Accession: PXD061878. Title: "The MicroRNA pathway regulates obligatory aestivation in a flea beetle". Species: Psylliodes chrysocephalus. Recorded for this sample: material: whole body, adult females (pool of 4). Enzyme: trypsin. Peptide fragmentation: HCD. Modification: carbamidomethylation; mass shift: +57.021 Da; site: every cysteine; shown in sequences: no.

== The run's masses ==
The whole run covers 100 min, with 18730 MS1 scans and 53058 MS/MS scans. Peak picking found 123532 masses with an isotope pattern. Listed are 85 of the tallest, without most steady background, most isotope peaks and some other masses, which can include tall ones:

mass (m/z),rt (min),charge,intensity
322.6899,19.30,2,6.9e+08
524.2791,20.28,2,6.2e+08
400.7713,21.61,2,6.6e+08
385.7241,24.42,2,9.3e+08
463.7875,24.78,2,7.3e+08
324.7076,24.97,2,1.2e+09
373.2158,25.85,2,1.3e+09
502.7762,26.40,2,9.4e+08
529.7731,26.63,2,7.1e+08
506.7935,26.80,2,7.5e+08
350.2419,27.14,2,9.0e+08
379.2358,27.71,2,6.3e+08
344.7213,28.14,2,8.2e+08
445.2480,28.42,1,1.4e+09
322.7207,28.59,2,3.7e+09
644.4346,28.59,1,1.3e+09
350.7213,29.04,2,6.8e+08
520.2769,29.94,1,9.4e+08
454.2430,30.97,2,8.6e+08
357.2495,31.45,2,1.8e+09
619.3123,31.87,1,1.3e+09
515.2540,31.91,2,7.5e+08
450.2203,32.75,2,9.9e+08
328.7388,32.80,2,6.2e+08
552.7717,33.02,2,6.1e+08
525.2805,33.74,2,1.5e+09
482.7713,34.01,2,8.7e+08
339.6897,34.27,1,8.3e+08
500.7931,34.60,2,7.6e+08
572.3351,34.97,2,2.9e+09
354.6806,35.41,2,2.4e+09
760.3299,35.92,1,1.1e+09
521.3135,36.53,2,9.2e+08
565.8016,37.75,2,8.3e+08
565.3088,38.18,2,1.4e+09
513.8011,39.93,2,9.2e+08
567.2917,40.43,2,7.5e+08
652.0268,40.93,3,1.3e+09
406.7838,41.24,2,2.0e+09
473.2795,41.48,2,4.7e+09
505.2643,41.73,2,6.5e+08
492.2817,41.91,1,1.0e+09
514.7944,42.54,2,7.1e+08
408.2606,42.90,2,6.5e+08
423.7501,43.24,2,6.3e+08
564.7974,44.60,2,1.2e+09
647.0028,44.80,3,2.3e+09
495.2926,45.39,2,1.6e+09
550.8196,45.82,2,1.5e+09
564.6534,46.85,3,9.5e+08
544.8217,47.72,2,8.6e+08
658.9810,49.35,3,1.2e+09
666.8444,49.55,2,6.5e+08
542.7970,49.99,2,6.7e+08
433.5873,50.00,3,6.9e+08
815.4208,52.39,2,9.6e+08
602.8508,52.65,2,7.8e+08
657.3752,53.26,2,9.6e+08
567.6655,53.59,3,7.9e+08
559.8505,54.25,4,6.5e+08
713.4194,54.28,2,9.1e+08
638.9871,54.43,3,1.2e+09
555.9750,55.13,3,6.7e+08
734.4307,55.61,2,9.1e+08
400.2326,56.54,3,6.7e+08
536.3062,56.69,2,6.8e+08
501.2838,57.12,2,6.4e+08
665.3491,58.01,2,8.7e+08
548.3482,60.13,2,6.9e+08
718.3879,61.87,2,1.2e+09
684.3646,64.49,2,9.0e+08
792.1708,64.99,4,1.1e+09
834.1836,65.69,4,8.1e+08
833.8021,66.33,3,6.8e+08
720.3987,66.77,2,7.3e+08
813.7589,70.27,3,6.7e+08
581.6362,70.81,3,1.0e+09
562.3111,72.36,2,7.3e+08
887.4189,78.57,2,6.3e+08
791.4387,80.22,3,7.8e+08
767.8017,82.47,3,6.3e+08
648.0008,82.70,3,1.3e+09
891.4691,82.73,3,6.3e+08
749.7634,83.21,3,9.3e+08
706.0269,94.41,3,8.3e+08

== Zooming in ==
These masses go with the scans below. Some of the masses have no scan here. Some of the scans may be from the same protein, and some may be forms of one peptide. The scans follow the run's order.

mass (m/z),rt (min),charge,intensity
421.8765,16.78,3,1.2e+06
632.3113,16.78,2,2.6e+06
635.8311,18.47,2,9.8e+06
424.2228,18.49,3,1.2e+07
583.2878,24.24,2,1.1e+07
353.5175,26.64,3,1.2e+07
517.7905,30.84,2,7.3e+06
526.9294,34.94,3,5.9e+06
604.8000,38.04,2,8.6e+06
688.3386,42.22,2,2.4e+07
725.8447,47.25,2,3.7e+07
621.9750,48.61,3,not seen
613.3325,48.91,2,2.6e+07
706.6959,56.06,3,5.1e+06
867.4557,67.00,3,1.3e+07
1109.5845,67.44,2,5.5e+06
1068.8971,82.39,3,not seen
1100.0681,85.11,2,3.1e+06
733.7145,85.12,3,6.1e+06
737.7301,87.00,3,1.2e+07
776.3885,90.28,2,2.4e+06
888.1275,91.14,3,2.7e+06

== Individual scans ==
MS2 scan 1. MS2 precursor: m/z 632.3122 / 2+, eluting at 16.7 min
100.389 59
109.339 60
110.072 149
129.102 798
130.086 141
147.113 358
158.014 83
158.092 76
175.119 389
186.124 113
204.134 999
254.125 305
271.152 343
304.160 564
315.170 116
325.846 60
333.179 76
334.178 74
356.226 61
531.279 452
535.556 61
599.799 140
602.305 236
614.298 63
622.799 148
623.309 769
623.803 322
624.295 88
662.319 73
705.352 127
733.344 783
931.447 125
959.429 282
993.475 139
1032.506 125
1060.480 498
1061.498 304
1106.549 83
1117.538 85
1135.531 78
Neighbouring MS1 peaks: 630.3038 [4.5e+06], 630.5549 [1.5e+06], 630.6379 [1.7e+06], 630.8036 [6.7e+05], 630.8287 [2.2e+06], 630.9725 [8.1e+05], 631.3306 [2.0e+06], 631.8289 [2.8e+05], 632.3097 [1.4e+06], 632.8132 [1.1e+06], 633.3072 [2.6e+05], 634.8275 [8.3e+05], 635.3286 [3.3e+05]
Annotation:
  204.134 y2
  129.102 y1-H2O
  733.344 b6
  623.309 precursor-H2O^2+
  1060.480 b9
  531.279 y5
  147.113 y1
  271.152 b2
  623.803 precursor-NH3^2+
  254.125 b2-NH3
  602.305 b5
  130.086 y1-NH3
  993.475 y9
  705.352 a6
  931.447 b8
  315.170 y3-H2O
  186.124 y2-H2O
  333.179 y3
  662.319 y6
Potential peptides:
#1 NRPAYMPTEGK (near certain)

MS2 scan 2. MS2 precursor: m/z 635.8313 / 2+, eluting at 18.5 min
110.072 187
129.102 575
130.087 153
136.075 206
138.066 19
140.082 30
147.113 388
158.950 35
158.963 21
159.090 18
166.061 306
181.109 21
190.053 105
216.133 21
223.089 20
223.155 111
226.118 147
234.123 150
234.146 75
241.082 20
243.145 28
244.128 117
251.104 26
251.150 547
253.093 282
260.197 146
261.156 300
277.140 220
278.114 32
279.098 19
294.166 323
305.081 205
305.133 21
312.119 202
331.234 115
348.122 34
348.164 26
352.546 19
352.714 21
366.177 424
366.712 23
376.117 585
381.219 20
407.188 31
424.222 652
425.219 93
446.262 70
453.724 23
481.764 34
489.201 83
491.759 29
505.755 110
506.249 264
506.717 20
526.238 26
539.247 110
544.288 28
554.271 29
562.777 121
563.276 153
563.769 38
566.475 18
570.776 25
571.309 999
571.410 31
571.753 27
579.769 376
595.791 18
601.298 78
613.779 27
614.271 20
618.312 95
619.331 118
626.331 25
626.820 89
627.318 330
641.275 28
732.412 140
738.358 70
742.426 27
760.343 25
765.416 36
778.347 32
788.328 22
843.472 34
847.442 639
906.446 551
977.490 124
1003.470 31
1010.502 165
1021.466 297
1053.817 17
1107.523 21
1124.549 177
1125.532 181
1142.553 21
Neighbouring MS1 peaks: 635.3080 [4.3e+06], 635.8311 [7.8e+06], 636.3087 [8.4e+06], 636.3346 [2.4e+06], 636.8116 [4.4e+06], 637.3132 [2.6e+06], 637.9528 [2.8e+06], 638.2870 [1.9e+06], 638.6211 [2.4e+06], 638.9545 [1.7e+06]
Annotation:
  424.222 y3
  847.442 b7
  129.102 y1-H2O
  147.113 y1
  627.318 precursor-NH3^2+
  294.166 b2
  261.156 y2
  506.249 b4
  277.140 b2-NH3
  136.075 Imm-Y
  110.072 Imm-H
  1124.549 b9
  1010.502 b8
  130.087 y1-NH3
  563.276 b9^2+ 13C
  732.412 b6
  977.490 y8
  562.777 b9^2+
  619.331 b5
  244.128 y2-NH3
  505.755 b8^2+
  539.247 y4
  626.820 precursor-H2O^2+
  765.416 y6
  407.188 y3-NH3
  554.271 b9-NH3^2+
  243.145 y2-H2O
  366.712 b6^2+
  1107.523 b9-NH3
Potential peptides:
#1 HRPDLIDYNK (near certain)
Apparently also in the isolation window: IHDPAHGYFSK/2 at m/z 636.31, with y2 234.146, b2 251.150, b3 366.177, y5 601.298, y6 738.358, y8 906.446

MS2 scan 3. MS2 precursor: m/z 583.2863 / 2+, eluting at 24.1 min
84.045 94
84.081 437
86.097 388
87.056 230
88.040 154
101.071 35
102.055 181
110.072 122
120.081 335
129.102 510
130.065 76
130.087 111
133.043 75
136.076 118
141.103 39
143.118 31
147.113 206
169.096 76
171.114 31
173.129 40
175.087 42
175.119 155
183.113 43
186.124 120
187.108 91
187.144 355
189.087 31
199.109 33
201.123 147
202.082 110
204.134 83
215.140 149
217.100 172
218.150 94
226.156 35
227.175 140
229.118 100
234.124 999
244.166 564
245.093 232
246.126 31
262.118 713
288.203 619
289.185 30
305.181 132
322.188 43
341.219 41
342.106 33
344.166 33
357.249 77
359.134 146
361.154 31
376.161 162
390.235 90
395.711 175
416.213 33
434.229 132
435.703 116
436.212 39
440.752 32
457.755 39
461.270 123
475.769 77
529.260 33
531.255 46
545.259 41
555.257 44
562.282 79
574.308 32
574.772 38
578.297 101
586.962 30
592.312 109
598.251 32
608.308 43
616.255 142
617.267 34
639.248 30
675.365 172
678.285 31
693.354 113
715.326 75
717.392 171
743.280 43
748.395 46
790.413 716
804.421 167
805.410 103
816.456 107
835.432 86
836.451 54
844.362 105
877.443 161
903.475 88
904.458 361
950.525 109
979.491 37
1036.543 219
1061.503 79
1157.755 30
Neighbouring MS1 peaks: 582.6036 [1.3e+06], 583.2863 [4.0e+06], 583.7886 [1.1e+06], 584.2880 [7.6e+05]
Annotation:
  234.124 a2
  790.413 y8
  262.118 b2
  129.102 y1-H2O
  84.081 Imm-K-NH3
  904.458 y9
  120.081 Imm-F
  245.093 b2-NH3
  87.056 a1
  147.113 y1
  395.711 y8^2+
  376.161 b3
  201.123 y2-NH3
  359.134 b3-NH3
  461.270 y5
  693.354 y7
  130.087 y1-NH3
  592.312 y6
  218.150 y2
  390.235 y4
  574.772 precursor-NH3^2+
  574.308 y6-H2O
  289.185 y3
Potential peptides:
#1 NFNPTMATAAK (near certain)

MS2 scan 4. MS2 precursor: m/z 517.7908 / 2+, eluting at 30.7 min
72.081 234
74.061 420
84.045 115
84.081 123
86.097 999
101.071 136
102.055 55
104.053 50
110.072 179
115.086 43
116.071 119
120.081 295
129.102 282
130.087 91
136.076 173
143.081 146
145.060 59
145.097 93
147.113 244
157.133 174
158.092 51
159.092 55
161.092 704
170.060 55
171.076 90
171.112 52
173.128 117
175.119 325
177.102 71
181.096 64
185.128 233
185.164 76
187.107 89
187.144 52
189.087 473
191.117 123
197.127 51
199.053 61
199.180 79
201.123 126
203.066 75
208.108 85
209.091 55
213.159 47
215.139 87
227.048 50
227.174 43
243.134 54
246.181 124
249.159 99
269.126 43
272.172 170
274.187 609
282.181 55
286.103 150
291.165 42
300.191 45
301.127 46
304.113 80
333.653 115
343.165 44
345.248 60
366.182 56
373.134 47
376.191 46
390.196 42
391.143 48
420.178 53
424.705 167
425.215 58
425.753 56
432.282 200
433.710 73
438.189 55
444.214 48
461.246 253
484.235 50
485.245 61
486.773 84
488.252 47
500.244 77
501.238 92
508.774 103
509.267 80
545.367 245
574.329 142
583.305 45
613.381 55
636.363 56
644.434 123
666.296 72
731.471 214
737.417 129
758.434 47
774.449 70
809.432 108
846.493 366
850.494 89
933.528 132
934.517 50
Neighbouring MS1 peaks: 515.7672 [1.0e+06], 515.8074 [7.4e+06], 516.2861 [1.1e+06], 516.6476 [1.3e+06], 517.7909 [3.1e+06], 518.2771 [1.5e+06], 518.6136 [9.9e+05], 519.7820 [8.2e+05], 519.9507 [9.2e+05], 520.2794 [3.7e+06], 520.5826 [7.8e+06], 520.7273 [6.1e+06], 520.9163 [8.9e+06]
Annotation:
  86.097 Imm-L/I
  161.092 a2
  189.087 b2
  74.061 a1
  846.493 y8
  129.102 y1-H2O
  545.367 y5
  147.113 y1
  72.081 Imm-V
  731.471 y7
  432.282 y4
  286.103 b3-H2O
  933.528 y9
  246.181 y2
  84.081 Imm-K-NH3
  644.434 y6
  130.087 y1-NH3
  171.076 b2-H2O
  304.113 b3
  345.248 y3
  282.181 int. SVL-H2O
  391.143 b4
  373.134 b4-H2O
  300.191 int. SVL
Potential peptides:
#1 TSDSVLSVVK (near certain)

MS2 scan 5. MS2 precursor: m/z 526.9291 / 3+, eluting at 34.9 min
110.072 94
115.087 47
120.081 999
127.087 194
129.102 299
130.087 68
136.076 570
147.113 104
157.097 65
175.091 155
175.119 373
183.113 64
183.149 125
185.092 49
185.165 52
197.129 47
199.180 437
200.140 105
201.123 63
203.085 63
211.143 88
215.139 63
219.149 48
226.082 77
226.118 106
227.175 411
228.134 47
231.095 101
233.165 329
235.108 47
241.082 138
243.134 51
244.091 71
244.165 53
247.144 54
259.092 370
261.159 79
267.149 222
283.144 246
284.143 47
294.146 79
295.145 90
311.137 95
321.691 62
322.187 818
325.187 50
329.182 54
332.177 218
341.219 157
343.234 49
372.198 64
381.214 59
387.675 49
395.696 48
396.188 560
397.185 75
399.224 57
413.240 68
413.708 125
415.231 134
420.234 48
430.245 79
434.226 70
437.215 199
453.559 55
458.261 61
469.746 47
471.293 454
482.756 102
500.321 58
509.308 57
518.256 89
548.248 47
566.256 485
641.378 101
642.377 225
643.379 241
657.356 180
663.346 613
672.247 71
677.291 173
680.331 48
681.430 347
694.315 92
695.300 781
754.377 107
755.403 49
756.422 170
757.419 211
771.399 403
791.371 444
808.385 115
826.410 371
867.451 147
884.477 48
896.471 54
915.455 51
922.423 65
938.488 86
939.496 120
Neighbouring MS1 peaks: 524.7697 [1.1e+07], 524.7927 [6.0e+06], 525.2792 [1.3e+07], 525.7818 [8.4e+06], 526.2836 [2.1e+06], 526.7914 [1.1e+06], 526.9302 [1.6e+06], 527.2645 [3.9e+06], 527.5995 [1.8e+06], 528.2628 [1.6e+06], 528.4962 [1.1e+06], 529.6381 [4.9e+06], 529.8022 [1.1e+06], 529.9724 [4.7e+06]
Annotation:
  120.081 b3-H2O^2+
  322.187 y2
  695.300 y5
  566.256 y4
  771.399 b8
  175.119 y1
  437.215 y3
  657.356 b7
  677.291 y5-H2O
  867.451 b9-NH3
  415.231 b5
  808.385 y6
  754.377 b8-NH3
  200.140 b2
  694.315 b13-NH3^2+
  922.423 y7
  183.113 b2-NH3
  329.182 b7^2+
  884.477 b9
  548.248 y4-H2O
Potential peptides:
#1 KAGTGIENIEEDFR (near certain)

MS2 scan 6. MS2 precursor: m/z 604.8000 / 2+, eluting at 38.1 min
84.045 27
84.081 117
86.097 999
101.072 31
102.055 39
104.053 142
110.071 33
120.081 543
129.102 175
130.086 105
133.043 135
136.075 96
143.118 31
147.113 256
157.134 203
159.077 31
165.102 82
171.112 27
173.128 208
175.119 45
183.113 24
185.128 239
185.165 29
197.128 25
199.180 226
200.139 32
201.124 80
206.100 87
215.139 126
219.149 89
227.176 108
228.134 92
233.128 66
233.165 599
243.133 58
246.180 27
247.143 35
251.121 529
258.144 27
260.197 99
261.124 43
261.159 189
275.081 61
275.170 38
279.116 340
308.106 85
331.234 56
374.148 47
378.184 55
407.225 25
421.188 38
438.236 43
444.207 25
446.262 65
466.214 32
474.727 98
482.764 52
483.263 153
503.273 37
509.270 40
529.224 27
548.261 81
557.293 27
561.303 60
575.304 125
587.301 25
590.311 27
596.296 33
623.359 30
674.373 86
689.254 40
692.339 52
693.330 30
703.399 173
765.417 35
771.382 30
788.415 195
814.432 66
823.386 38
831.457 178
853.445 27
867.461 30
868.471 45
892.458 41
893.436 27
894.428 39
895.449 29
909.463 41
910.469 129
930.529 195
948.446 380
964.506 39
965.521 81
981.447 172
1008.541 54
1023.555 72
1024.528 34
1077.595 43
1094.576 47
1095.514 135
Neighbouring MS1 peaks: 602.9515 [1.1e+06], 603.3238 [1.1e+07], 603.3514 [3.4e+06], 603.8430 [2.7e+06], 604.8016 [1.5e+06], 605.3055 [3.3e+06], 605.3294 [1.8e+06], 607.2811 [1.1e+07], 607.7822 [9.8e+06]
Annotation:
  86.097 Imm-L/I
  233.165 a2
  120.081 Imm-F
  948.446 y8
  147.113 y1
  788.415 y7
  261.159 b2
  129.102 y1-H2O
  133.043 Imm-C(cam)
  1095.514 y9
  575.304 y5
  84.081 Imm-K-NH3
  130.086 y1-NH3
  260.197 y2
  474.727 y8^2+
  674.373 y6
  548.261 y9^2+
  446.262 y4
  331.234 y3
  374.148 int. CNV
  102.055 Imm-E
  421.188 b3
  466.214 y8-NH3^2+
  771.382 y7-NH3
  557.293 y5-H2O
  84.045 Imm-E-H2O
Potential peptides:
#1 IFCNVEDAIK (near certain)
Apparently also in the isolation window: ILSAMMAESVR/2 at m/z 604.31, with y1 175.119, b2 227.176, y5 561.303, y6 692.339, y7 823.386, y9 981.447

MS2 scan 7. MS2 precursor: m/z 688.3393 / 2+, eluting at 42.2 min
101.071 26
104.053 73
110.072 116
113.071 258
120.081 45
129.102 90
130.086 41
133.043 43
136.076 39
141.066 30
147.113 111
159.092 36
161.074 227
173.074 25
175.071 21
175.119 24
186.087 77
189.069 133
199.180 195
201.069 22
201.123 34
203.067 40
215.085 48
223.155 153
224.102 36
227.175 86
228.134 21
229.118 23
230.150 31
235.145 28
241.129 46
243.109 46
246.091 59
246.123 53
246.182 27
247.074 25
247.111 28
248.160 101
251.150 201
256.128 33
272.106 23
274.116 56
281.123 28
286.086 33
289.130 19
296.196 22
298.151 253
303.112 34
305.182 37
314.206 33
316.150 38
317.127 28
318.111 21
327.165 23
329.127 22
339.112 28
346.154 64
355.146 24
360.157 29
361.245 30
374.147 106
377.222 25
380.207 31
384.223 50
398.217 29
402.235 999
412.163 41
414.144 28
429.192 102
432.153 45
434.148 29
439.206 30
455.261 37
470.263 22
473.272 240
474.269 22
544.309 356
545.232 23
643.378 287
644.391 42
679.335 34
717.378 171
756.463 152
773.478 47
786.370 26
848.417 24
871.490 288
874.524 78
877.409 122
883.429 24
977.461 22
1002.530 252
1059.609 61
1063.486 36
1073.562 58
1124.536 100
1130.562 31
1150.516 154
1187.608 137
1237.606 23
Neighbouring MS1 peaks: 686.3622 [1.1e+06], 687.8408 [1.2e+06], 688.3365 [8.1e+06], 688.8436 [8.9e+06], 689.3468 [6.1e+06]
Annotation:
  402.235 y4
  544.309 y6
  871.490 y9
  643.378 y7
  1002.530 y10
  473.272 y5
  161.074 a2
  756.463 y8
  1187.608 y13
  189.069 b2
  147.113 y1
  374.147 b5
  248.160 y2
  129.102 y1-H2O
  186.087 int. GGA
  104.053 Imm-M
  346.154 a5
  246.091 b3
  1073.562 y11
  384.223 y4-H2O
  130.086 y1-NH3
  305.182 y3
  455.261 y5-H2O
  201.123 int. DL-CO
  679.335 precursor-H2O^2+
  303.112 b4
  256.128 int. PGT
  230.150 y2-H2O
  360.157 int. MDL
  317.127 int. MGGA
  247.074 int. MD
  327.165 int. APGT
  229.118 int. DL
  318.111 int. AMD
Potential peptides:
#1 GMGGAMDLVAAPGTK (near certain)

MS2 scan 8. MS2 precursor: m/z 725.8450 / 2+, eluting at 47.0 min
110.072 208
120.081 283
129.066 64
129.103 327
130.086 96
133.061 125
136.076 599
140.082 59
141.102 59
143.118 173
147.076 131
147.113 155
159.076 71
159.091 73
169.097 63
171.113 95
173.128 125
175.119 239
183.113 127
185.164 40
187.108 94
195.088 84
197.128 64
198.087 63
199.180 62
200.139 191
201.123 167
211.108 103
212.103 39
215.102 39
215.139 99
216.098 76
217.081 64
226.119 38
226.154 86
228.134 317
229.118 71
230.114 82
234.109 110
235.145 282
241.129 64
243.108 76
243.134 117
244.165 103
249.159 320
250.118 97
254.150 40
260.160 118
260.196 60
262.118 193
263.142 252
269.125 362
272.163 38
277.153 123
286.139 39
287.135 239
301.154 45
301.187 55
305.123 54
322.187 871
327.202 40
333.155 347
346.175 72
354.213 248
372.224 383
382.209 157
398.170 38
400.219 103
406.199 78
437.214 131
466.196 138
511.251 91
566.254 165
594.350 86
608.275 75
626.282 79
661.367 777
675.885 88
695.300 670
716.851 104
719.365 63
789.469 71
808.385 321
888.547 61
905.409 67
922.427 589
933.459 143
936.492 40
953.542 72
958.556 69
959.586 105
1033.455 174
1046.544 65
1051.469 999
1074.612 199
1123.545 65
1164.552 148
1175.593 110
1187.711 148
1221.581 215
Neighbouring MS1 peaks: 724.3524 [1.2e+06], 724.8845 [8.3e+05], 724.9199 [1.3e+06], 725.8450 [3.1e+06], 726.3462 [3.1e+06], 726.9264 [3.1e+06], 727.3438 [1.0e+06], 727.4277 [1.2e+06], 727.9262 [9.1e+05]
Against scan 5, the neutral mass is about 128.09 Da lighter. The peaks in common include scan 5's y1, y2, y3, y4, y5, y6 and y7. Shifted by that mass: that scan's b5 to 287.135 (b4 here).
Annotation:
  1051.469 y8
  322.187 y2
  695.300 y5
  922.427 y7
  372.224 a5
  269.125 b4-H2O
  808.385 y6
  120.081 Imm-F
  175.119 y1
  287.135 b4
  1221.581 y10
  1033.455 y8-H2O
  566.254 y4
  382.209 b5-H2O
  1164.552 y9
  437.214 y3
  400.219 b5
  511.251 b6-H2O
  230.114 b3
  626.282 b7-NH3
  216.098 int. GTG
  905.409 y7-NH3
  129.066 b2
  198.087 int. GTG-H2O
  212.103 b3-H2O
Potential peptides:
#1 AGTGIENIEEDFR (near certain)

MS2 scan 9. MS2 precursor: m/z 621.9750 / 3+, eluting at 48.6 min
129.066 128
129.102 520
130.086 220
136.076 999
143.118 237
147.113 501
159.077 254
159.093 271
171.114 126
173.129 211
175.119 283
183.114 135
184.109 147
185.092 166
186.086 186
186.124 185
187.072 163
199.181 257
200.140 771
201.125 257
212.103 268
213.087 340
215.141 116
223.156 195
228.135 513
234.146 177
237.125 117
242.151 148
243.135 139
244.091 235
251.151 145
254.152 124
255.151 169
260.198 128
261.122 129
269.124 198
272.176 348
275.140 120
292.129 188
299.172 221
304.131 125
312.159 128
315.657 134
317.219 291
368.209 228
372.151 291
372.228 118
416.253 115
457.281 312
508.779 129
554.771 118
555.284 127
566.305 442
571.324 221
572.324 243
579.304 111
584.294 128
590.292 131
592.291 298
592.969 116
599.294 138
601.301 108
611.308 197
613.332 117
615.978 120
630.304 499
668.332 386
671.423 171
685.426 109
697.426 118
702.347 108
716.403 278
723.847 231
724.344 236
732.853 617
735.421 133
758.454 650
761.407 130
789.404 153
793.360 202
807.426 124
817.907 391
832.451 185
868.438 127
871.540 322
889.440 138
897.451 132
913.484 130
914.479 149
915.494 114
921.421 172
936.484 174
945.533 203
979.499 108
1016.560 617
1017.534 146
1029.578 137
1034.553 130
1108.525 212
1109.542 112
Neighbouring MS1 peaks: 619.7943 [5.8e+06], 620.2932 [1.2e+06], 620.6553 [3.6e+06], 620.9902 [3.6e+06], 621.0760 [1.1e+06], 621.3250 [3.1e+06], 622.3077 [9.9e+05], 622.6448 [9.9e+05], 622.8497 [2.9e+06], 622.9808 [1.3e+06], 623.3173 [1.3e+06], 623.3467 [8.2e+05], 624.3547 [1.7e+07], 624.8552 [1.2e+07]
Relative to scan 8, the neutral mass is about 413.23 Da heavier. The peaks in common include scan 8's b2. Moved by the same mass: scan 8's y2 to 735.421 (y6 here), y4 to 979.499 (y8 here), y5 to 1108.525 (y9 here).
Annotation:
  732.853 y12^2+
  129.102 y1-H2O
  147.113 y1
  817.907 y14^2+
  668.332 y11^2+
  317.219 y3
  212.103 b3-H2O
  724.344 y12-NH3^2+
  723.847 y12-H2O^2+
  368.209 y6^2+
  571.324 y5-NH3
  130.086 y1-NH3
  1108.525 y9
  269.124 b4-H2O
  611.308 y10^2+
  789.404 y13^2+
  735.421 y6
  129.066 b2
  260.198 y2
  868.438 y15^2+
  615.978 precursor-H2O^3+
  554.771 y9^2+
  979.499 y8
Potential peptides:
#1 AGTGIENIEEDFRN[+0.9840]GLK (near certain)

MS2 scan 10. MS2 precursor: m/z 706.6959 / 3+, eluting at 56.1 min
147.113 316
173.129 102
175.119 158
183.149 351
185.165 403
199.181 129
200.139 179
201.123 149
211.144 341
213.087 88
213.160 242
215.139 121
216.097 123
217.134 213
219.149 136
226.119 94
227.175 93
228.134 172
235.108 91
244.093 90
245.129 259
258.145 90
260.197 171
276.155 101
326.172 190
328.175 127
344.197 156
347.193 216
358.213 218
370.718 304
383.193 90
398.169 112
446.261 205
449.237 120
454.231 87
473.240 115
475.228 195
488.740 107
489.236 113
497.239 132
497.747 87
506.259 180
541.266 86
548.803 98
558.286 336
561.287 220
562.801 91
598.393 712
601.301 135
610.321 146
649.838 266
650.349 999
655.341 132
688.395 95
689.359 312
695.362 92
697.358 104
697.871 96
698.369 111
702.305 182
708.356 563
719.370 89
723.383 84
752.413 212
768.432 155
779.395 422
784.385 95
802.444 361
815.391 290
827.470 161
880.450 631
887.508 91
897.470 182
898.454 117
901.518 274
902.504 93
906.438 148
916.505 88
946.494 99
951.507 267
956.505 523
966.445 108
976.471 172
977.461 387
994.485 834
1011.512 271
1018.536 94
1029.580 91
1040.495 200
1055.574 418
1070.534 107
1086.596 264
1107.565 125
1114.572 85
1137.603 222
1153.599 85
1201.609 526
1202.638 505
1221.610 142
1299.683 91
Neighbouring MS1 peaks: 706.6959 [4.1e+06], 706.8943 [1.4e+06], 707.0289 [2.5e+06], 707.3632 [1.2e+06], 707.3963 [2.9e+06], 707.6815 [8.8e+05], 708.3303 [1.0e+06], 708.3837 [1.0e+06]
Annotation:
  994.485 y9
  708.356 y6
  779.395 y7
  977.461 y9-NH3
  558.286 b5
  147.113 y1
  1011.512 b9
  561.287 y5
  347.193 y3
  446.261 y4
  897.470 b8
  506.259 b9^2+
  976.471 y9-H2O
  768.432 b7
  201.123 b2
  1221.610 y11
  655.341 b6
  328.175 b6^2+
  1107.565 y10
  449.237 b8^2+
  489.236 y9-NH3^2+
  488.740 y9-H2O^2+
  697.358 b13-NH3^2+
  173.129 a2
  276.155 y2
  562.801 b10^2+
  258.145 y2-H2O
  454.231 int. NPLE
  497.747 y9^2+
  541.266 b5-NH3
Potential peptides:
#1 LSKDNPLENLNTAFDVAEK (near certain)

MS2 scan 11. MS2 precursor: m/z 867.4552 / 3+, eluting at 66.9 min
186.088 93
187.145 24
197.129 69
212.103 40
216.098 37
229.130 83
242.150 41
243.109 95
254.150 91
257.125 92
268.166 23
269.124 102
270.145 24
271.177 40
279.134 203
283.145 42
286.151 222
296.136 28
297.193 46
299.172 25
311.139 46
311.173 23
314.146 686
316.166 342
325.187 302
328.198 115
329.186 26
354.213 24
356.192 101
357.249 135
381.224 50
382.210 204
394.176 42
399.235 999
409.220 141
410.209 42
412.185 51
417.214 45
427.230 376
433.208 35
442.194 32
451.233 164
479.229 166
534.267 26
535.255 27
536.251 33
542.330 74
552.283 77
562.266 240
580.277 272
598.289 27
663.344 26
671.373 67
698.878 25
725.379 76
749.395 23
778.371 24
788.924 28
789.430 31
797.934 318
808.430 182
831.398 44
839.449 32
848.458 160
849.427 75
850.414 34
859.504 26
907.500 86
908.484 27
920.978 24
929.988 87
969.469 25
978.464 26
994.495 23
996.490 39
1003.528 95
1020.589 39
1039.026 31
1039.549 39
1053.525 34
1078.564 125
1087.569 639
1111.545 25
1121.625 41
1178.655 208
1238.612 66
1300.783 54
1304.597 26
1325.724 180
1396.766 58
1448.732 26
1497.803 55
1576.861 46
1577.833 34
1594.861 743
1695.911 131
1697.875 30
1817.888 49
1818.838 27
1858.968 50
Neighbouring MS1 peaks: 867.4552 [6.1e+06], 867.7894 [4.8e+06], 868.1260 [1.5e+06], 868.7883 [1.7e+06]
Annotation:
  399.235 a6
  1594.861 y16
  314.146 b5
  1087.569 y21^2+
  427.230 b6
  316.166 int. PAF
  797.934 y16^2+
  580.277 int. PAFYT
  286.151 a5
  1178.655 y12
  808.430 y8
  1325.724 y13
  479.229 int. PAFY
  848.458 y17^2+
  409.220 b6-H2O
  357.249 y3
  1695.911 y17
  1078.564 y21-H2O^2+
  1003.528 y19^2+
  243.109 int. GGAG
  186.088 b3
  257.125 b4
  929.988 y18^2+
  907.500 y9
  229.130 a4
  542.330 y6
  671.373 y7
  1396.766 y14
  1497.803 y15
  412.185 int. FYT
  1858.968 y18
  311.139 int. FY
  1576.861 y16-H2O
  417.214 int. PTAF
  394.176 int. FYT-H2O
  283.145 int. FY-CO
  1121.625 y11
  242.150 int. AGI
  1020.589 y10
  1577.833 y16-NH3
  839.449 y17-H2O^2+
  789.430 y16-H2O^2+ 13C
  296.136 b5-H2O
  788.924 y16-H2O^2+
  698.878 y14^2+
  299.172 int. GAGI
  270.145 int. PTA
  920.978 y18-H2O^2+
  268.166 int. GIP
Potential peptides:
#1 AGGAGIPAFYTPTAFGTLVHEGGAPIK (near certain)

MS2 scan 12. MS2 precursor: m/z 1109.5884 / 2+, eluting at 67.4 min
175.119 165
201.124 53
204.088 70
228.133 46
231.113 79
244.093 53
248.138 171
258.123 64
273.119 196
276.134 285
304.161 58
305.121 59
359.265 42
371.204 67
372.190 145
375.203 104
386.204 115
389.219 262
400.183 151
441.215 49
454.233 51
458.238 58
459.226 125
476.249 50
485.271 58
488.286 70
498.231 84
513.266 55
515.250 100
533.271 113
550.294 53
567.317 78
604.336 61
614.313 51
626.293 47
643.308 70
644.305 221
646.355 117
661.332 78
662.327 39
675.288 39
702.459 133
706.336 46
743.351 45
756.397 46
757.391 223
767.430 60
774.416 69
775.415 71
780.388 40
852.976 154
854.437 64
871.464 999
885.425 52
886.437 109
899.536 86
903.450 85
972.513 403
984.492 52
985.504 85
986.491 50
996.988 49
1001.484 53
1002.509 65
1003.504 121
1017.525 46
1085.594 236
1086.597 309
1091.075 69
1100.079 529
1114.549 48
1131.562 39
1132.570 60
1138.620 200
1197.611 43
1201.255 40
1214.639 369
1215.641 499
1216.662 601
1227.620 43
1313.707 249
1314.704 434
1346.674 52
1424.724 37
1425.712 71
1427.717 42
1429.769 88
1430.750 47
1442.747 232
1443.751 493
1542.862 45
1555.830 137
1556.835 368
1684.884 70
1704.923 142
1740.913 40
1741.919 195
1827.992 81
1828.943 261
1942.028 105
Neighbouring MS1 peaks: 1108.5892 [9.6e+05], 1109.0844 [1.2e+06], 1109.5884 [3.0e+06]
Annotation:
  871.464 y8
  1100.079 precursor-NH3^2+
  1215.641 y11 13C
  1443.751 b13 13C
  1314.704 y12 13C
  972.513 y9
  1214.639 y11
  1556.835 y14 13C
  1086.597 y10 13C
  276.134 b2
  389.219 b3
  1313.707 y12
  1085.594 y10
  1442.747 b13
  757.391 b7-NH3
  644.305 b6-NH3
  273.119 int. SGQ
  1741.919 y16 13C
  248.138 a2
  175.119 y1
  372.190 b3-NH3
  1555.830 y14
  459.226 b4-NH3
  646.355 y6
  386.204 int. LSGQ
  533.271 b5
  886.437 b8-NH3
  375.203 y3
  985.504 b9-NH3
  903.450 b8
  661.332 b6
  1425.712 b13-NH3
  775.415 b7 13C
  488.286 y4
  774.416 b7
  371.204 b3-H2O
  258.123 b2-H2O
  854.437 y8-NH3
  1132.570 b10 13C
  304.161 y2
  458.238 b4-H2O
  201.124 int. LS
  476.249 b4
  1114.549 b10-NH3
  756.397 b7-H2O
  1197.611 y11-NH3
  1227.620 b11-NH3
  1740.913 y16
  1131.562 b10
Potential peptides:
#1 QFLSGQLEVELTPQGTLAER via the M+2 peak (very likely)
#2 QFLSGQ[+0.9840]LEVELTPQGTLAER via the M+1 peak (long shot)

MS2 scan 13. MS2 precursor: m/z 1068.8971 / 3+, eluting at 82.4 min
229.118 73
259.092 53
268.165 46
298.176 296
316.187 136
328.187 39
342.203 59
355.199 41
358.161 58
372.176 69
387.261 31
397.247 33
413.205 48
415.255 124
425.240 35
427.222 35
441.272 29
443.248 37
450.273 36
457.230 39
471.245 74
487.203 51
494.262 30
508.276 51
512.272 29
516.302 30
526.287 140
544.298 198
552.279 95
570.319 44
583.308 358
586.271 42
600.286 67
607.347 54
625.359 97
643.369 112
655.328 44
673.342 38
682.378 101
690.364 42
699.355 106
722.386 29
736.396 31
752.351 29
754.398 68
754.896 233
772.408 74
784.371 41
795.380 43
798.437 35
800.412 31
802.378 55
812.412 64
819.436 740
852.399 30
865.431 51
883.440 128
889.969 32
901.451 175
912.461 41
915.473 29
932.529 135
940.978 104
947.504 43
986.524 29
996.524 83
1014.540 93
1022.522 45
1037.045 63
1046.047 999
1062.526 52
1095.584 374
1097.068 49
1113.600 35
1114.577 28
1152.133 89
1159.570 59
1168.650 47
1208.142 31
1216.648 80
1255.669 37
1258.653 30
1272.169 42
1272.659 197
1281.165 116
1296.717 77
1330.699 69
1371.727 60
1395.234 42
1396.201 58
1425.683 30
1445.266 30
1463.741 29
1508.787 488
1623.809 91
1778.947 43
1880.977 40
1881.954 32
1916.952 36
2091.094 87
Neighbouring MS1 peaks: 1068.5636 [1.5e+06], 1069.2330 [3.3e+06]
Annotation:
  1046.047 y19^2+
  819.436 y7
  1508.787 y13
  1095.584 y20^2+
  583.308 int. PLGSID
  298.176 b3-H2O
  754.896 y13^2+
  544.298 b5
  1272.659 y23-NH3^2+
  901.451 b8
  526.287 b5-H2O
  316.187 b3
  932.529 y8
  883.440 b8-H2O
  415.255 b4
  1281.165 y23^2+
  643.369 b6
  940.978 y17^2+
  625.359 b6-H2O
  552.279 y4
  1014.540 b9
  1623.809 y14
  1152.133 y21^2+
  2091.094 y19
  996.524 b9-H2O
  1216.648 y22^2+
  1296.717 y11
  772.408 b7
  471.245 int. VEEI
  229.118 int. VE
  372.176 int. EEI
  1330.699 y24^2+
  754.398 b7-H2O
  812.412 y14^2+
  1037.045 y19-H2O^2+
  342.203 int. IVE
  358.161 int. EVE
  259.092 int. EE
  487.203 int. EVEE
  413.205 int. SIDP
  1168.650 y10
  268.165 int. PLG
  1272.169 y23-H2O^2+
  1395.234 y25^2+
  912.461 y16^2+
  355.199 int. PLGS
  1880.977 y17
  457.230 int. VEVE
  328.187 int. VEV
  443.248 int. TIVE
  1113.600 b10
  397.247 b4-H2O
  1208.142 y22-NH3^2+
  387.261 a4
  516.302 a5
  722.386 y6
  441.272 int. IVEV
Potential peptides:
#1 TTIVEVEEIVPLGSIDPDQVHLPGIYVDR via the M+1 peak (near certain)

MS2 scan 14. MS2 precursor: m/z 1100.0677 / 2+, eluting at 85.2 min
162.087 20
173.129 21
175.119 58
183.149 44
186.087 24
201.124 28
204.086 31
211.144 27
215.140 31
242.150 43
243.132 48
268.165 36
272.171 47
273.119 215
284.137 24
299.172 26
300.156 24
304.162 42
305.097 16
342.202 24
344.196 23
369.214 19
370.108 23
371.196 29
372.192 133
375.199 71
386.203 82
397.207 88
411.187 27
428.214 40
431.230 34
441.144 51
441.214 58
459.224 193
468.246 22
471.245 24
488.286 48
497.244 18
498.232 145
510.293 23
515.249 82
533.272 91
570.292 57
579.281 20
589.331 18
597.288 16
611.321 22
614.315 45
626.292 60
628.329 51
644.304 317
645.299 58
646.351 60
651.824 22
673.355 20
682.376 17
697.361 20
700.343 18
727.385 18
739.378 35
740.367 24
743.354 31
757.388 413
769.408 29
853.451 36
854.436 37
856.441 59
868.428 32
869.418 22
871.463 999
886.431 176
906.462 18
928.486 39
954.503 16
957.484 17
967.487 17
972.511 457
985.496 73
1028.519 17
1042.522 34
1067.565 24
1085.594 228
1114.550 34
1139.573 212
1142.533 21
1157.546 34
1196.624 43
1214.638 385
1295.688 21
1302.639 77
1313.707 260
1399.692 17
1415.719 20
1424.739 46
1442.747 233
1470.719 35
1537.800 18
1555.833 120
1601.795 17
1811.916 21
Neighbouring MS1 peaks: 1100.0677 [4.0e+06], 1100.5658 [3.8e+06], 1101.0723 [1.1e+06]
Annotation:
  871.463 y8
  972.511 y9
  757.388 b7
  1214.638 y11
  644.304 b6
  1313.707 y12
  1442.747 y13
  1085.594 y10
  273.119 int. SGQ
  459.224 b4
  886.431 b8
  498.232 b5-H2O
  372.192 b3
  1555.833 y14
  386.203 int. LSGQ
  985.496 b9
  375.199 y3
  646.351 y6
  626.292 b6-H2O
  441.214 b4-H2O
  175.119 y1
  243.132 int. LE
  488.286 y4
  1424.739 y13-H2O
  242.150 int. QL
  1196.624 y11-H2O
  304.162 y2
  428.214 int. GQLE
  854.436 y8-NH3
  853.451 y8-H2O
  739.378 b7-H2O
  431.230 a4
  1114.550 b10
  868.428 b8-H2O
  215.140 int. LT
  769.408 y14-H2O^2+
  201.124 int. LS
  299.172 int. GQL
  342.202 int. LEV
  471.245 int. LEVE
  740.367 b7-NH3
  186.087 int. GQ
  344.196 a3
  1295.688 y12-H2O
  173.129 int. LS-CO
  589.331 y5
  967.487 b9-H2O
  954.503 y9-H2O
Potential peptides:
#1 [-17.0265]-QFLSGQLEVELTPQGTLAER (near certain)

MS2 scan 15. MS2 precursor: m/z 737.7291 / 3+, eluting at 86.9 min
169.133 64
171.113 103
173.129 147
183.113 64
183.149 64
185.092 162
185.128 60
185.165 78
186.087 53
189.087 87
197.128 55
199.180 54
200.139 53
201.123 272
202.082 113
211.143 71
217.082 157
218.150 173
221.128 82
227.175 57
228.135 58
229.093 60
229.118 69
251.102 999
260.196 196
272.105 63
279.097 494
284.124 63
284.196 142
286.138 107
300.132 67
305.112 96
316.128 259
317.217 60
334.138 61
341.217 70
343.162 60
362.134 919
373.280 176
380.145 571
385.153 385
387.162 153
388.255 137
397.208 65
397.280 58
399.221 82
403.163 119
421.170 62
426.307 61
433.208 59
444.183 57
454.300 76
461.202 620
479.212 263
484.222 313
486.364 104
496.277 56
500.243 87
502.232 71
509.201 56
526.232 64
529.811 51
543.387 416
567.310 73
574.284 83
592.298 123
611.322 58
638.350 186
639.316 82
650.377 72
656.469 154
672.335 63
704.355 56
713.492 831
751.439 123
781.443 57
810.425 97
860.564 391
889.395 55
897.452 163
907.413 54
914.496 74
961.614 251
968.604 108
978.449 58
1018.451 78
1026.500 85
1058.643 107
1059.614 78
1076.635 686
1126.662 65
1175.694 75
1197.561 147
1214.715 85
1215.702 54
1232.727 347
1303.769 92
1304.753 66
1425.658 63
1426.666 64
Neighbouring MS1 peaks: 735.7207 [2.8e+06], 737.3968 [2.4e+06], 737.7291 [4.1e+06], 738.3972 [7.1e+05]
Annotation:
  251.102 a2
  362.134 b3-H2O
  713.492 y7
  1076.635 y10
  461.202 b4-H2O
  380.145 b3
  279.097 b2
  543.387 y5
  860.564 y8
  1232.727 y12
  201.123 int. TV
  479.212 b4
  961.614 y9
  260.196 y2
  373.280 y3
  217.082 int. DT
  656.469 y6
  387.162 int. SNNA
  173.129 int. TV-CO
  284.196 int. LGL
  592.298 b5
  202.082 int. SN
  486.364 y4
  171.113 int. GL
  1303.769 y13
  189.087 int. DT-CO
  1214.715 y12-H2O
  574.284 b5-H2O
  1018.451 b10-NH3
  1059.614 y10-NH3
  1175.694 y11
  341.217 int. GLGL
  300.132 int. NNA
  183.113 int. TV-H2O
  421.170 int. DTFG
  229.093 int. NN
  343.162 int. AGVD
  978.449 b9
  397.280 int. LGLL
  228.135 int. AGV
  227.175 int. LL
  889.395 b8-H2O
  1215.702 y12-NH3
  907.413 b8
  199.180 int. LL-CO
  186.087 int. NA
  529.811 y10-H2O^2+
Potential peptides:
#1 DYTVISNNAGVDTFGLGLLLK via the M+1 peak (near certain)

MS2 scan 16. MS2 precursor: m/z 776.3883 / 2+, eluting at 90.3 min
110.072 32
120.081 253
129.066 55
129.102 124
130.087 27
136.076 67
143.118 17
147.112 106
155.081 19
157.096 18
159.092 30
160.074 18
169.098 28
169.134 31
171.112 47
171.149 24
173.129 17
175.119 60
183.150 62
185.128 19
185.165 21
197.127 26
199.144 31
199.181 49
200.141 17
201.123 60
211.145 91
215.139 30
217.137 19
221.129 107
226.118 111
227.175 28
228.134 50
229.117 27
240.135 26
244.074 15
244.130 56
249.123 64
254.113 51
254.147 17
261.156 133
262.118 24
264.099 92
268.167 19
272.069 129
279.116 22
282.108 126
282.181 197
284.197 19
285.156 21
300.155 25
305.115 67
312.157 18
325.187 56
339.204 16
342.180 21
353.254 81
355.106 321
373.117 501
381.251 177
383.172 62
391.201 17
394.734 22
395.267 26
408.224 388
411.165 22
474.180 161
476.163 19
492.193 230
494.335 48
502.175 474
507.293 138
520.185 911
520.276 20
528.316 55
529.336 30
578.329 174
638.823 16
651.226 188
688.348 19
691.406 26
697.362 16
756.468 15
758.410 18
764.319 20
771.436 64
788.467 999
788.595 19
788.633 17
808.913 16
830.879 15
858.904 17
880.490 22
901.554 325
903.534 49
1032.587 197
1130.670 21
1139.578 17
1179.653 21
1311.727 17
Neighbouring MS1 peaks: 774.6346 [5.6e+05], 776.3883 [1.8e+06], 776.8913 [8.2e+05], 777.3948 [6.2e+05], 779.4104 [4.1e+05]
Annotation:
  788.467 y7
  520.185 b4
  373.117 b3
  502.175 b4-H2O
  408.224 y3
  901.554 y8
  355.106 b3-H2O
  120.081 Imm-F
  492.193 a4
  1032.587 y9
  282.181 int. PIA
  651.226 b5
  381.251 int. PIAV
  578.329 y5
  507.293 y4
  261.156 y2
  272.069 b2
  129.102 y1-H2O
  221.129 int. TF-CO
  147.112 y1
  211.145 int. LP
  771.436 y7-NH3
  249.123 int. TF
  183.150 int. LP-CO
  244.130 y2-NH3
  528.316 int. PIAVF
  171.112 int. AV
  130.087 y1-NH3
  395.267 int. LPIA
  691.406 y6
  262.118 int. FN
  279.116 int. FM
  394.734 y7^2+
  1179.653 y10
  764.319 b6
  284.197 int. IAV
  185.128 int. IA
  143.118 int. AV-CO
  391.201 y3-NH3
  244.074 a2
Potential peptides:
#1 [-17.0265]-QCTFMLPIAVFNK (near certain)

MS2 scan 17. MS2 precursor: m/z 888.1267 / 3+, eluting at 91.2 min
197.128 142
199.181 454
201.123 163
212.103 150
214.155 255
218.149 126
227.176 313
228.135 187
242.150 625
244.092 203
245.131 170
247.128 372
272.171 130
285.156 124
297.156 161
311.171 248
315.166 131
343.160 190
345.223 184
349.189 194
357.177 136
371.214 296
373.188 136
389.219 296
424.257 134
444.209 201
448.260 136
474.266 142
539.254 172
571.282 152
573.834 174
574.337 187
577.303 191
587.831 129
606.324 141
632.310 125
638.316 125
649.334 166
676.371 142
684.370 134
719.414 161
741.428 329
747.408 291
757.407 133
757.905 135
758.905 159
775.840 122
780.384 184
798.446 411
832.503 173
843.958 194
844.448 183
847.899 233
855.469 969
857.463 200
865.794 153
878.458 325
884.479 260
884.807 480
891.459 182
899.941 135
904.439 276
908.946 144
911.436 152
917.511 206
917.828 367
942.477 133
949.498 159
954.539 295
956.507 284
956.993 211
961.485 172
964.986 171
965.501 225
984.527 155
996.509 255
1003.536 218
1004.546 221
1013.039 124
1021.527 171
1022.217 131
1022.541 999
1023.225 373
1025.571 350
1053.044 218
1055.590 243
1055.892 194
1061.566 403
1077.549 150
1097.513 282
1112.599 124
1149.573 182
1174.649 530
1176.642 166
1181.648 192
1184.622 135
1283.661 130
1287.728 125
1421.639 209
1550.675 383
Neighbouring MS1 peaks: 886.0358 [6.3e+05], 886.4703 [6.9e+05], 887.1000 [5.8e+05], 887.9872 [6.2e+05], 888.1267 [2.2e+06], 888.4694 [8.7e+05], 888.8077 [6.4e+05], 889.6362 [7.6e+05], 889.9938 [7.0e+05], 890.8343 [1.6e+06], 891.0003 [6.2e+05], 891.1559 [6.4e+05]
Annotation: -
Potential peptides: unknown

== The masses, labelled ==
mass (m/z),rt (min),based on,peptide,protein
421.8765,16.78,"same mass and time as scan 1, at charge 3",NRPAYMPTEGK,"Alpha-actinin, sarcomeric (A0A9P0CRR4)"
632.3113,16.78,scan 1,NRPAYMPTEGK,"Alpha-actinin, sarcomeric (A0A9P0CRR4)"
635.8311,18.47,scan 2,HRPDLIDYNK,"Alpha-actinin, sarcomeric (A0A9P0CRR4)"
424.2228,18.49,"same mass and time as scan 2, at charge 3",HRPDLIDYNK,"Alpha-actinin, sarcomeric (A0A9P0CRR4)"
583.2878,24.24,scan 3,NFNPTMATAAK,Succinyl-CoA:3-ketoacid-coenzyme A transferase (A0A9P0G913)
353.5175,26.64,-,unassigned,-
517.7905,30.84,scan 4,TSDSVLSVVK,Succinyl-CoA:3-ketoacid-coenzyme A transferase (A0A9P0G913)
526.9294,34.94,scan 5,KAGTGIENIEEDFR,"Alpha-actinin, sarcomeric (A0A9P0CRR4)"
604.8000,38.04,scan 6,IFCNVEDAIK,Succinyl-CoA:3-ketoacid-coenzyme A transferase (A0A9P0G913)
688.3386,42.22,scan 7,GMGGAMDLVAAPGTK,Succinyl-CoA:3-ketoacid-coenzyme A transferase (A0A9P0G913)
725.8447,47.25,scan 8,AGTGIENIEEDFR,"Alpha-actinin, sarcomeric (A0A9P0CRR4)"
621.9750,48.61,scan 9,AGTGIENIEEDFRN[+0.9840]GLK,"Alpha-actinin, sarcomeric (A0A9P0CRR4)"
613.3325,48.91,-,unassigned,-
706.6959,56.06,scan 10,LSKDNPLENLNTAFDVAEK,"Alpha-actinin, sarcomeric (A0A9P0CRR4)"
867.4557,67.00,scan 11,AGGAGIPAFYTPTAFGTLVHEGGAPIK,Succinyl-CoA:3-ketoacid-coenzyme A transferase (A0A9P0G913)
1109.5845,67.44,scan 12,QFLSGQLEVELTPQGTLAER via the M+2 peak,Succinyl-CoA:3-ketoacid-coenzyme A transferase (A0A9P0G913)
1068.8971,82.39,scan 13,TTIVEVEEIVPLGSIDPDQVHLPGIYVDR via the M+1 peak,Succinyl-CoA:3-ketoacid-coenzyme A transferase (A0A9P0G913)
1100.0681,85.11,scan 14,[-17.0265]-QFLSGQLEVELTPQGTLAER,Succinyl-CoA:3-ketoacid-coenzyme A transferase (A0A9P0G913)
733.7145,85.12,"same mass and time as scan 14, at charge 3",[-17.0265]-QFLSGQLEVELTPQGTLAER,Succinyl-CoA:3-ketoacid-coenzyme A transferase (A0A9P0G913)
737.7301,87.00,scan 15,DYTVISNNAGVDTFGLGLLLK via the M+1 peak,Succinyl-CoA:3-ketoacid-coenzyme A transferase (A0A9P0G913)
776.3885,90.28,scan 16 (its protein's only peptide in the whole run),[-17.0265]-QCTFMLPIAVFNK,CHK kinase-like domain-containing protein (A0A9P0CR58) (rests on one peptide)
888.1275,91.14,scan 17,unassigned,-

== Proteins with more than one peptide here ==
- Scans 1, 2, 5, 8, 9 and 10: 6 peptides of Alpha-actinin, sarcomeric (PSYICH_LOCUS5733, A0A9P0CRR4). These scans cover residues 53-70, 179-207 and 342-352 of its 939 residues.
- Scans 3, 4, 6, 7, 11, 12, 13, 14 and 15: 8 peptides of Succinyl-CoA:3-ketoacid-coenzyme A transferase (PSYICH_LOCUS3813, A0A9P0G913). These scans cover residues 45-54, 87-107, 128-147, 150-176, 232-271, 290-299 and 427-441 of its 527 residues.